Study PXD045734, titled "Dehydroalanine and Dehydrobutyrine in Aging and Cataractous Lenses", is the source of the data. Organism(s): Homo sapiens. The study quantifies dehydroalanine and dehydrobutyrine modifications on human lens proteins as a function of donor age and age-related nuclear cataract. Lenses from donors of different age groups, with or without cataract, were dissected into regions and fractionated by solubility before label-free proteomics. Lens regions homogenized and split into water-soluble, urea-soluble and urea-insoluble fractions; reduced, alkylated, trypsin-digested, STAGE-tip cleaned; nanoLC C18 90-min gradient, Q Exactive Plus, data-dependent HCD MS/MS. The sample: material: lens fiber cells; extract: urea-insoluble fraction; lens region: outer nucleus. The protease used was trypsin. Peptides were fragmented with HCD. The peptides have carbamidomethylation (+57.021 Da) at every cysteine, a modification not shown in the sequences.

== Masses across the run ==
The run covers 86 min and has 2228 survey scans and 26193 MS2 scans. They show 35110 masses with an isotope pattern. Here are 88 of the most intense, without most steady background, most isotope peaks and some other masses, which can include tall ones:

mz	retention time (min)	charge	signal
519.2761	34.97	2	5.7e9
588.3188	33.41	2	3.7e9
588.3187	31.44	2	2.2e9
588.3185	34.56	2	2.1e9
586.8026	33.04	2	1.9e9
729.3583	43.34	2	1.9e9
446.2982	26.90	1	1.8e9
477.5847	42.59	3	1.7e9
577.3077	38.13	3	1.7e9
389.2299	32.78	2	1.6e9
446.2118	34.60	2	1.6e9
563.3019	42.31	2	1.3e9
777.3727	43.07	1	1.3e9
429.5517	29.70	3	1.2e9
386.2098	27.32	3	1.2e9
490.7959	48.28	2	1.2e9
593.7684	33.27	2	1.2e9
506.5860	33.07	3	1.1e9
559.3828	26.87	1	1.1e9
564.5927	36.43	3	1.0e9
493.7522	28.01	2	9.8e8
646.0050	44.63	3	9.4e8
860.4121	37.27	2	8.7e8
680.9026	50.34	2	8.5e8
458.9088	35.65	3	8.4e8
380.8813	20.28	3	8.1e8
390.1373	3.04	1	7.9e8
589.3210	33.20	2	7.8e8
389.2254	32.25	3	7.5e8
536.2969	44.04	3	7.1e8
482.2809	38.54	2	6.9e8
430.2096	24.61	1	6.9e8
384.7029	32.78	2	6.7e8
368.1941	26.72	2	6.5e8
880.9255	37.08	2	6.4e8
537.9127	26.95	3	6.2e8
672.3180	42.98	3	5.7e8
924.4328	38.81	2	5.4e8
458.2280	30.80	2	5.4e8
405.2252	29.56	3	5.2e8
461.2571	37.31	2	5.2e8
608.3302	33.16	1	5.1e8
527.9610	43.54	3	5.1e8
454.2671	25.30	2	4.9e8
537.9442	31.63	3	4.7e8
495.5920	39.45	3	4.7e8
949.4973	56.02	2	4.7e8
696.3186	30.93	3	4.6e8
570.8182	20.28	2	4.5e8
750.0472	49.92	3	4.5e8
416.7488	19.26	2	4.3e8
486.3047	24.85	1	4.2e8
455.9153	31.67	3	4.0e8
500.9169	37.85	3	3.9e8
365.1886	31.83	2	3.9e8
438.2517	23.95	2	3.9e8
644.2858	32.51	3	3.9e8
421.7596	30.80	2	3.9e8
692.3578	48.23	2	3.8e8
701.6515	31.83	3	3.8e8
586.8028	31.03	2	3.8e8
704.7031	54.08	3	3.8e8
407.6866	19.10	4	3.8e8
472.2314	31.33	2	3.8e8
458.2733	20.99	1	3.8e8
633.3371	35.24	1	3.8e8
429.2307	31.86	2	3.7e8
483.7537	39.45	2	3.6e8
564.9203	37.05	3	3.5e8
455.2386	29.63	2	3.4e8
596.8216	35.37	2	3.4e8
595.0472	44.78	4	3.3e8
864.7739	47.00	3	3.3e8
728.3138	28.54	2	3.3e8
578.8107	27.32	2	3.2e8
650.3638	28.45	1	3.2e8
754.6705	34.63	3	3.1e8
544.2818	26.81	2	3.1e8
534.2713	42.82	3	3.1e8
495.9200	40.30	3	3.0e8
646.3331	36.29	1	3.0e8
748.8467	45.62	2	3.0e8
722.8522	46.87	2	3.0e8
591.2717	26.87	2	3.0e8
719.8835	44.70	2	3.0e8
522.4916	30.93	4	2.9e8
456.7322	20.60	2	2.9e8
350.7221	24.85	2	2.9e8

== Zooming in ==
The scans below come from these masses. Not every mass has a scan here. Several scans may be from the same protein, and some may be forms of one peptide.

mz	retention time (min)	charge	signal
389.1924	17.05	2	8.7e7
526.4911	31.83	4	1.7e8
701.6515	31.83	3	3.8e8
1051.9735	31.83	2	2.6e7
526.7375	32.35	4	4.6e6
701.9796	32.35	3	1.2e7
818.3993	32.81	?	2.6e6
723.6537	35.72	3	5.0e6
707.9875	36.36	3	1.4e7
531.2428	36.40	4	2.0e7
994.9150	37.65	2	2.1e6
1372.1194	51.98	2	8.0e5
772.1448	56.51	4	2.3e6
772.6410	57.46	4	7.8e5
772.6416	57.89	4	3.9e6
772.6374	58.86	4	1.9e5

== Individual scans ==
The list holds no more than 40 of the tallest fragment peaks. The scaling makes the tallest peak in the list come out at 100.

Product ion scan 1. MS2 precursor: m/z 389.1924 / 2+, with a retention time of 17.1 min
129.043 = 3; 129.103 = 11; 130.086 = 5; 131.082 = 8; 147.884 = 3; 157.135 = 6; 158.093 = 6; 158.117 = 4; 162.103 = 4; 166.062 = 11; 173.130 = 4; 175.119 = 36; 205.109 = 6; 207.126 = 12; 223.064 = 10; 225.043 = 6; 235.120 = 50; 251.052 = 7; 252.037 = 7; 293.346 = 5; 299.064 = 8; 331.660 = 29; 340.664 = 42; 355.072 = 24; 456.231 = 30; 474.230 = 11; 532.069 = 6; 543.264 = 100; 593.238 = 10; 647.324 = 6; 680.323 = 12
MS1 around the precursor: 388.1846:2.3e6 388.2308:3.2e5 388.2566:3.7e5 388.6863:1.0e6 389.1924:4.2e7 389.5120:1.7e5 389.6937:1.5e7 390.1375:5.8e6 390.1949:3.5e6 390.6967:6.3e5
Best hit: PHSGSHR [95%]
Protein: Gamma-crystallin D (CRYGD, P07320)
Peaks accounted for: y1-NH3 158.093, y1 175.119, a2 207.126, b2 235.120, y6-H2O 2+ 331.660, y6 2+ 340.664, y4 456.231, y5 543.264, y6 680.323

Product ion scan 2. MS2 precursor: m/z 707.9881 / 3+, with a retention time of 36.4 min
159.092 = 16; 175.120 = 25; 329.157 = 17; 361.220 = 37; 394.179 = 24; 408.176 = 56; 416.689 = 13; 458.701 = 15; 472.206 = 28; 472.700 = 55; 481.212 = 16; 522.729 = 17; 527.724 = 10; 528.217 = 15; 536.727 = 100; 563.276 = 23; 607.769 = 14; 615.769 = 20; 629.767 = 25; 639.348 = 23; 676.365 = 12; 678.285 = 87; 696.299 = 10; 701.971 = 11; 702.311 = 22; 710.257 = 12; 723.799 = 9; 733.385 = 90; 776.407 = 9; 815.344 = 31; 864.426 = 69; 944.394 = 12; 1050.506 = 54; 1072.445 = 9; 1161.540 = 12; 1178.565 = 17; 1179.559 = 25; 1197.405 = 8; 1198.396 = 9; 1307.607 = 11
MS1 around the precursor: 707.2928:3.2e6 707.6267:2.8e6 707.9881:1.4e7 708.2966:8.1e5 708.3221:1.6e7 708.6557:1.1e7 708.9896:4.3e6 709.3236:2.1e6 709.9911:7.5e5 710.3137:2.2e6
Best hit: RGDYADHQ(+0.98)QWMGLSDSVR [85%] or RGDYADHQQ(+0.98)WMGLSDSVR [15%]
Same sequence; the site is what is uncertain.
Protein: Gamma-crystallin D (CRYGD, P07320)
Peaks accounted for (top candidate): imm. W 159.092, y1 175.120, b3 329.157, y3 361.220, b7 2+ 408.176, b8 2+ 472.700, b9-H2O 2+ 527.724, b9-NH3 2+ 528.217, b9 2+ 536.727, y5 563.276, b10 2+ 629.767, y6 676.365, b6 678.285, prec-NH3 3+ 702.311, b12 2+ 723.799, y7 733.385, b7 815.344, y8 864.426, b8 944.394, y9 1050.506, b9 1072.445, y10-NH3 1161.540, y10 1178.565, y10 isotope 1179.559, y11 1307.607

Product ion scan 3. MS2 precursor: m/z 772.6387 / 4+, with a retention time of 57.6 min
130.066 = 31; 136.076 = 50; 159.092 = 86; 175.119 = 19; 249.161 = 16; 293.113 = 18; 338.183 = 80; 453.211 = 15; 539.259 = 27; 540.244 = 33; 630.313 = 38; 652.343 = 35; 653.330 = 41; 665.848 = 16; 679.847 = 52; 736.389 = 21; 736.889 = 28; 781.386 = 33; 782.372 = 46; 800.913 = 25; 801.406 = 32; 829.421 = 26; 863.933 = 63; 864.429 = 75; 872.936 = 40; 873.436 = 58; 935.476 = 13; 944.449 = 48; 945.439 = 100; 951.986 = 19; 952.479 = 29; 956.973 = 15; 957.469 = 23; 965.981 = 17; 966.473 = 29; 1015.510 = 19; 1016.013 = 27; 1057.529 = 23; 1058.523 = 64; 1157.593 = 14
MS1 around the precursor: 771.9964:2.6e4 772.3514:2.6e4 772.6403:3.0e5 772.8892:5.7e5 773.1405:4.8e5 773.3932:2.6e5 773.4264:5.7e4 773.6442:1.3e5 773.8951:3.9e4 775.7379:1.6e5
Best hit: FRFNEIHSLN(+0.98)VLEGSWVLYELSN(+0.98)YR [45%] or FRFN(+0.98)EIHSLNVLEGSWVLYELSN(+0.98)YR [45%]
Same sequence; the site is what is uncertain.
Protein: Gamma-crystallin D (CRYGD, P07320)
Peaks accounted for (top candidate): imm. Y 136.076, imm. W 159.092, y1 175.119, int(YE) 293.113, y2 338.183, y3 453.211, y4 540.244, b10 2+ 630.313, y5 653.330, b11 2+ 679.847, b12 2+ 736.389, b12 2+ isotope 736.889, y6 782.372, b13 2+ 800.913, b14 2+ 829.421, b15-H2O 2+ 863.933, b15-NH3 2+ 864.429, b15 2+ 872.936, b15 2+ isotope 873.436, y7 945.439, b16-H2O 2+ 956.973, b16-NH3 2+ 957.469, b16 2+ 965.981, b17 2+ 1015.510, b17 2+ isotope 1016.013, y8 1058.523, y9 1157.593

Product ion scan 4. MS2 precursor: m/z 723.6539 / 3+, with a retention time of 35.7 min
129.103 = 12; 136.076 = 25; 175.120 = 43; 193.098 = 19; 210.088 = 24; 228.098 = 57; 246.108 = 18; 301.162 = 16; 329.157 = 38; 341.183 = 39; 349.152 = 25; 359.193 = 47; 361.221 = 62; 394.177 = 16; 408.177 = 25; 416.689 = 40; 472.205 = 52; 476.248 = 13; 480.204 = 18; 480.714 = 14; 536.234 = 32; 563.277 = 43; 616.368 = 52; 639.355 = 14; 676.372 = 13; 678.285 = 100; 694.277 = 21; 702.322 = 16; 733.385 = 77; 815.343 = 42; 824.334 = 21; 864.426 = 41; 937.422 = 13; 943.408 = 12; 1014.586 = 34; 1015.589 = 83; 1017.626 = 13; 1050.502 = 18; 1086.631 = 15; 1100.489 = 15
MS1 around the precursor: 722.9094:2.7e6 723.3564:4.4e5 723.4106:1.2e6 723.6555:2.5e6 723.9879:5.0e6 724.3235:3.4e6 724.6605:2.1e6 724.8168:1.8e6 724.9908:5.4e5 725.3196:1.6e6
Against scan 2, the neutral mass is about 47.00 Da heavier. Recurring here: that scan's b3, b6, b7, b7 2+, y1, y3, y5 and y7.
Best hit: RGDYADHQQW(+31.99)M(+15.99)GLSDSVR [90%]
Protein: Gamma-crystallin D (CRYGD, P07320)
Peaks accounted for: imm. Y 136.076, y1 175.120, a3 301.162, b3 329.157, y3 361.221, b7 2+ 408.177, b8 2+ 472.205, y4 476.248, b9 2+ 536.234, y5 563.277, b6 678.285, prec-CH4SO 3+ 702.322, y7 733.385, b7 815.343, b8 943.408

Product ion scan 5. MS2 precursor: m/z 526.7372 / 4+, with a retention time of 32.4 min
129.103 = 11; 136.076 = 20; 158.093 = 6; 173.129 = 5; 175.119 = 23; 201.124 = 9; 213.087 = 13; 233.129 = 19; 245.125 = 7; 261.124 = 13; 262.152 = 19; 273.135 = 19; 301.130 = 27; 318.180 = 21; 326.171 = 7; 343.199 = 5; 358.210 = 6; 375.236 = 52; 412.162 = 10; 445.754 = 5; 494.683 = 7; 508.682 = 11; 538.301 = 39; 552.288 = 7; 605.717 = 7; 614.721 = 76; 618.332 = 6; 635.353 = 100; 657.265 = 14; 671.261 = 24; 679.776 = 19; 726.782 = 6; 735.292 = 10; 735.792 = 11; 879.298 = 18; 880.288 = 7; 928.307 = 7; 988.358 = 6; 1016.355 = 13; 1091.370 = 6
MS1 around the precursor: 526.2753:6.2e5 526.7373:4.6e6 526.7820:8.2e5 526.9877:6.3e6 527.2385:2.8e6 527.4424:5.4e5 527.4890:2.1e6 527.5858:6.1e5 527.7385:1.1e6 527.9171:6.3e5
Best hit: HYECSSDHPN(+0.98)LQPYLSR [95%]
Protein: Gamma-crystallin D (CRYGD, P07320)
Peaks accounted for: imm. Y 136.076, y1-NH3 158.093, int(LS-CO) 173.129, y1 175.119, int(LS) 201.124, int(PN(+0.98)) 213.087, int(PY-CO) 233.129, y2-NH3 245.125, int(PY) 261.124, y2 262.152, a2 273.135, b2 301.130, y5 2+ 318.180, int(PN(+0.98)L) 326.171, y3-NH3 358.210, y3 375.236, b3-H2O 412.162, b8 2+ 508.682, y4 538.301, b10-H2O 2+ 605.717, b10 2+ 614.721, y5-NH3 618.332, y5 635.353, b11 2+ 671.261, b12-NH3 2+ 726.782, b12 2+ 735.292, b12 2+ isotope 735.792, b7 879.298, a8 988.358, b8 1016.355

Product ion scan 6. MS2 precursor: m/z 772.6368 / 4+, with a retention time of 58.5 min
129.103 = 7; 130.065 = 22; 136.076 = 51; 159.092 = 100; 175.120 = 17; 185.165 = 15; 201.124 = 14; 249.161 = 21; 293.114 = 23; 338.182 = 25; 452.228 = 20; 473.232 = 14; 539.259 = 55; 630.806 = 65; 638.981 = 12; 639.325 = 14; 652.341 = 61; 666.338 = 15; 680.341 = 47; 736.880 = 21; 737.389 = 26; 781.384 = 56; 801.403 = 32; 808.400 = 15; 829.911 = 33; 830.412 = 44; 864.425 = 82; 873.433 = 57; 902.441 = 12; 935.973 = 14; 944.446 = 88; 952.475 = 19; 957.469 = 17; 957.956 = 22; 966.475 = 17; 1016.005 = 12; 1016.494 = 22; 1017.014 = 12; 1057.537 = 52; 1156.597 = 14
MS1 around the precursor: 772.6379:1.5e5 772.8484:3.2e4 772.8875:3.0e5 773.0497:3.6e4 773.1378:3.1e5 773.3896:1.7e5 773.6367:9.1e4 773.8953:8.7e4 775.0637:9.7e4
Best hit: FRFN(+0.98)EIHSLN(+0.98)VLEGSWVLYELSNYR [90%]
Protein: Gamma-crystallin D (CRYGD, P07320)
Peaks accounted for: imm. Y 136.076, imm. W 159.092, y1 175.120, int(SL) 201.124, int(YE) 293.114, y2 338.182, y3 452.228, b7 2+ 473.232, y4 539.259, b10 2+ 630.806, y5 652.341, b11 2+ 680.341, b12 2+ 736.880, y6 781.384, b13 2+ 801.403, b6 808.400, b14 2+ 829.911, b14 2+ isotope 830.412, b15-H2O 2+ 864.425, b15 2+ 873.433, y7 944.446, b16-H2O 2+ 957.469, b16-NH3 2+ 957.956, b16 2+ 966.475, b17 2+ 1016.005, y8 1057.537, y9 1156.597

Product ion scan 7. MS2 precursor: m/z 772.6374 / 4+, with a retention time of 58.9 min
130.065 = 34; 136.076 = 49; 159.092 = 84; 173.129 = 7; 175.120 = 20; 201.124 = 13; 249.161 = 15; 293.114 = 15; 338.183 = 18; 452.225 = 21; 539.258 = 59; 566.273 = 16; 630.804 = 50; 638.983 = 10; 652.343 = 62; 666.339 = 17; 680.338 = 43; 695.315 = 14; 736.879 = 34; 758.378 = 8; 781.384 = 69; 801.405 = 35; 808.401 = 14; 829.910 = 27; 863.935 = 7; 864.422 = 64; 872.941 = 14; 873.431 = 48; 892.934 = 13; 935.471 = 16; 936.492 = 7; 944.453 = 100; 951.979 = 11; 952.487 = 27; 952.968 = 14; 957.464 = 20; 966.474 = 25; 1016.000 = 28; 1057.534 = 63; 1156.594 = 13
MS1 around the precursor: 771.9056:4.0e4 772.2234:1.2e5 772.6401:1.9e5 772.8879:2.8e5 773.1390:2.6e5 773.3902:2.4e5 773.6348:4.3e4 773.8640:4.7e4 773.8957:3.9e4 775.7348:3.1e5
Same precursor as scan 6 and at about the same time. Shared peaks include that scan's y2, y3, y4, y5, y6, y7, y8 and y9.
Best hit: FRFN(+0.98)EIHSLN(+0.98)VLEGSWVLYELSNYR [95%]
Protein: Gamma-crystallin D (CRYGD, P07320)
Peaks accounted for: imm. Y 136.076, imm. W 159.092, int(SL-CO) 173.129, y1 175.120, int(SL) 201.124, int(YE) 293.114, y2 338.183, y3 452.225, y4 539.258, b4 566.273, b10 2+ 630.804, y5 652.343, b11 2+ 680.338, b5 695.315, b12 2+ 736.879, y6 781.384, b13 2+ 801.405, b6 808.401, b14 2+ 829.910, b15-H2O 2+ 864.422, b15 2+ 873.431, y7 944.453, b16-H2O 2+ 957.464, b16 2+ 966.474, b17 2+ 1016.000, y8 1057.534, y9 1156.594

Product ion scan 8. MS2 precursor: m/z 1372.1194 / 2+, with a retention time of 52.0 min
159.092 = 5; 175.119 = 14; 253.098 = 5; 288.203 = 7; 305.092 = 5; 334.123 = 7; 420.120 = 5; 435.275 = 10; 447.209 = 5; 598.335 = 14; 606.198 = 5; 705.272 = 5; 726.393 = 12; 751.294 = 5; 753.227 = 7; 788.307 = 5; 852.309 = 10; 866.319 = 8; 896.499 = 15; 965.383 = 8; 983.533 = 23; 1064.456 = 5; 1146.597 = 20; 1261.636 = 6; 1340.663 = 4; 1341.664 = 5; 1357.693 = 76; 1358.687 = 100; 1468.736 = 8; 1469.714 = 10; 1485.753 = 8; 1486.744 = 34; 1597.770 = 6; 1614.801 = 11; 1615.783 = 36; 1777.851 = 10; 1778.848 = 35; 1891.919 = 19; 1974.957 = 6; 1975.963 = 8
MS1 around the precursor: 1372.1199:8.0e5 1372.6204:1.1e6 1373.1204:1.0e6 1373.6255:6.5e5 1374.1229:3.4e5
Best hit: VDSGCWM(+15.99)LYEQPN(+0.98)YSGLQYFLR [90%] or VDSGCWM(+15.99)LYEQ(+0.98)PNYSGLQYFLR [10%]
Same sequence; the site is what is uncertain.
Protein: Gamma-crystallin D (CRYGD, P07320)
Peaks accounted for (top candidate): imm. W 159.092, y1 175.119, y2 288.203, int(SGC) 305.092, int(WM(+15.99)) 334.123, int(DSGC) 420.120, y3 435.275, int(WM(+15.99)L) 447.209, y4 598.335, b6 705.272, y5 726.393, b7-CH4SO 788.307, b7 852.309, y7 896.499, b8 965.383, y8 983.533, b9-CH4SO 1064.456, y9 1146.597, y10 1261.636, y11-H2O 1340.663, y11-NH3 1341.664, y11 1358.687, y12-H2O 1468.736, y12-NH3 1469.714, y12 1486.744, y13-H2O 1597.770, y13 1615.783, y14 1778.848, y15 1891.919, y16-CH4SO 1974.957, y16-CH4SO isotope 1975.963

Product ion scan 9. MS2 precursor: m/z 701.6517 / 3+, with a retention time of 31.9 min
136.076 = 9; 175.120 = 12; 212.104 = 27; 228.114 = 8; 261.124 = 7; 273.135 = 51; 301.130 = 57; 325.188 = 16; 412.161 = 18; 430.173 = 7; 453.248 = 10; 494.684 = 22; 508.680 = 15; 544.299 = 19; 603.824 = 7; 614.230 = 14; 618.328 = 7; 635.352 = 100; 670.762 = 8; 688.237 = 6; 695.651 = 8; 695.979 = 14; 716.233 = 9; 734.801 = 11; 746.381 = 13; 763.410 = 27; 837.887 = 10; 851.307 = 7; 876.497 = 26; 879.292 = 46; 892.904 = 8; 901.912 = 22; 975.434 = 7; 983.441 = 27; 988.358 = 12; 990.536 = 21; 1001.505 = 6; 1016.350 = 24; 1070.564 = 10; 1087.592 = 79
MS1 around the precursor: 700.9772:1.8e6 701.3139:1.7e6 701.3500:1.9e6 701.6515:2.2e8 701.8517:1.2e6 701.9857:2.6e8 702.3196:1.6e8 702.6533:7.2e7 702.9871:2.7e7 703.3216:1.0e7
Relative to scan 5, the neutral mass is about 0.99 Da lighter. Shared peaks include that scan's b2, b7, b8, b8 2+, y1 and y5. Moved by the same mass, divided by the ion's charge: that scan's b10 2+ to 614.230, b12 2+ to 734.801.
Best hit: HYECSSDHPNLQPYLSR [99%]
Protein: Gamma-crystallin D (CRYGD, P07320)
Peaks accounted for: imm. Y 136.076, y1 175.120, int(PN) 212.104, int(PY) 261.124, a2 273.135, b2 301.130, int(PNL) 325.188, b3-H2O 412.161, b3 430.173, int(PNLQ) 453.248, b8 2+ 508.680, y9 2+ 544.299, y10-H2O 2+ 603.824, b10 2+ 614.230, y5-NH3 618.328, y5 635.352, prec-H2O 3+ 695.651, prec-NH3 3+ 695.979, b12 2+ 734.801, y6-NH3 746.381, y6 763.410, y7 876.497, b7 879.292, y15-H2O 2+ 892.904, y15 2+ 901.912, y16 2+ 983.441, a8 988.358, y8 990.536, b8 1016.350, y9-NH3 1070.564, y9 1087.592

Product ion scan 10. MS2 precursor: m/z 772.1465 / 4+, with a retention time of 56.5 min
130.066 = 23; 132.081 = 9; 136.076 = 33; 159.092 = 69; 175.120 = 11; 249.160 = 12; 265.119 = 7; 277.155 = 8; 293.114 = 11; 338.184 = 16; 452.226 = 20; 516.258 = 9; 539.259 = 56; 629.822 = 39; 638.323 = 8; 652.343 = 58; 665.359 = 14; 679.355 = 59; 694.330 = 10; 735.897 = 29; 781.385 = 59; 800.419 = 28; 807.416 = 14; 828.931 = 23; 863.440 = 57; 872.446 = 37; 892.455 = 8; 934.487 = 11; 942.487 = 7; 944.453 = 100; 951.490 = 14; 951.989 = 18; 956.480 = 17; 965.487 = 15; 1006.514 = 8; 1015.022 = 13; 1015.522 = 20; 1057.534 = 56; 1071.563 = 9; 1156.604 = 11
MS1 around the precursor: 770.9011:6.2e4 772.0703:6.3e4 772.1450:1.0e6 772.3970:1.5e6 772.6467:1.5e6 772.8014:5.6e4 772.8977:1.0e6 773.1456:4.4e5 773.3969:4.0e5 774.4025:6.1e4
Compared with scan 6, this peptide measures about 1.96 Da lighter. Recurring here: that scan's y2, y3, y4, y5, y6, y7, y8 and y9. Shifted by that mass, divided by the ion's charge: scan 6's b10 2+ to 629.822, b11 2+ to 679.355, b12 2+ to 735.897, b13 2+ to 800.419, b14 2+ to 828.931.
Best hit: FRFNEIHSLNVLEGSWVLYELSNYR [99%]
Protein: Gamma-crystallin D (CRYGD, P07320)
Peaks accounted for: imm. Y 136.076, imm. W 159.092, y1 175.120, int(LY-CO) 249.160, int(YE-CO) 265.119, int(LY) 277.155, int(YE) 293.114, y2 338.184, y3 452.226, b8 2+ 516.258, y4 539.259, b10 2+ 629.822, y5 652.343, b11 2+ 679.355, b5 694.330, b12 2+ 735.897, y6 781.385, b13 2+ 800.419, b6 807.416, b14 2+ 828.931, b15-H2O 2+ 863.440, b15 2+ 872.446, y7 944.453, b16-H2O 2+ 956.480, b16 2+ 965.487, b17-NH3 2+ 1006.514, b17 2+ 1015.022, b17 2+ isotope 1015.522, y8 1057.534, b18 2+ 1071.563, y9 1156.604

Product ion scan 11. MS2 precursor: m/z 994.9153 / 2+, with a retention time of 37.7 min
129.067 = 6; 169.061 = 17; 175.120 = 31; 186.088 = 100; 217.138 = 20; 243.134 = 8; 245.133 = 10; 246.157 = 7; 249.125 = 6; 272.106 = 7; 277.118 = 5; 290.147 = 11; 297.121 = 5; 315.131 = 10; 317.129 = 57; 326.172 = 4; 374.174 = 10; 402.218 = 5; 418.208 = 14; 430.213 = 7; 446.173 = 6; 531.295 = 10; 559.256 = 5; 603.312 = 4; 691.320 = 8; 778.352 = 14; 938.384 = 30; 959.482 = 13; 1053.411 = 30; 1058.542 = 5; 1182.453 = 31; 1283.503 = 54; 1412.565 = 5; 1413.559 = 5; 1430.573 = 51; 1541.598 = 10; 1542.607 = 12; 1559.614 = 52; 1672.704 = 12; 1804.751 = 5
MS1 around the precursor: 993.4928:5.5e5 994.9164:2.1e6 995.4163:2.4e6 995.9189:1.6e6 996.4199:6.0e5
Best hit: GQMIEFTEDCSCLQDR [99%]
Protein: Gamma-crystallin D (CRYGD, P07320)
Peaks accounted for: b2-NH3 169.061, y1 175.120, b2 186.088, int(MI-CO) 217.138, int(IE) 243.134, int(MI) 245.133, int(FT) 249.125, int(EF) 277.118, y2 290.147, b3 317.129, int(MIE) 374.174, a4 402.218, y3 418.208, b4 430.213, y4 531.295, b5 559.256, y5 691.320, y6 778.352, y7 938.384, y8 1053.411, y9 1182.453, y10 1283.503, y11-H2O 1412.565, y11-H2O isotope 1413.559, y11 1430.573, y12-H2O 1541.598, y12-H2O isotope 1542.607, y12 1559.614, y13 1672.704

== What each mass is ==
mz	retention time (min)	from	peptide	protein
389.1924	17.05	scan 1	PHSGSHR	CRYGD
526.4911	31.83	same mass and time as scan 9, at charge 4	HYECSSDHPNLQPYLSR	CRYGD
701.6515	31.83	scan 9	HYECSSDHPNLQPYLSR	CRYGD
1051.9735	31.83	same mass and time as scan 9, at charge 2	HYECSSDHPNLQPYLSR	CRYGD
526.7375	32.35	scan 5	HYECSSDHPN(+0.98)LQPYLSR	CRYGD
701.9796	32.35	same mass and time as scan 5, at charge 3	HYECSSDHPN(+0.98)LQPYLSR	CRYGD
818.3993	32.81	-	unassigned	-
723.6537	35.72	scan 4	RGDYADHQQW(+31.99)M(+15.99)GLSDSVR	CRYGD
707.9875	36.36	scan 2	RGDYADHQ(+0.98)QWMGLSDSVR (site uncertain)	CRYGD
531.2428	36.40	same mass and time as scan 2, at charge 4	RGDYADHQ(+0.98)QWMGLSDSVR (site uncertain)	CRYGD
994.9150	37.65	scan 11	GQMIEFTEDCSCLQDR	CRYGD
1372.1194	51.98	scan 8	VDSGCWM(+15.99)LYEQPN(+0.98)YSGLQYFLR (site uncertain)	CRYGD
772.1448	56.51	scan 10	FRFNEIHSLNVLEGSWVLYELSNYR	CRYGD
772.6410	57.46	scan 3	FRFNEIHSLN(+0.98)VLEGSWVLYELSN(+0.98)YR (site uncertain)	CRYGD
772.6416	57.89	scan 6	FRFN(+0.98)EIHSLN(+0.98)VLEGSWVLYELSNYR	CRYGD
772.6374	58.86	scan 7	FRFN(+0.98)EIHSLN(+0.98)VLEGSWVLYELSNYR	CRYGD

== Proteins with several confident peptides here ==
- Scans 1, 2, 3, 4, 5, 6, 7, 8, 9, 10 and 11: 6 peptides of Gamma-crystallin D (CRYGD, P07320). These scans cover residues 16-32, 38-77, 83-89 and 100-140 of its 174 residues.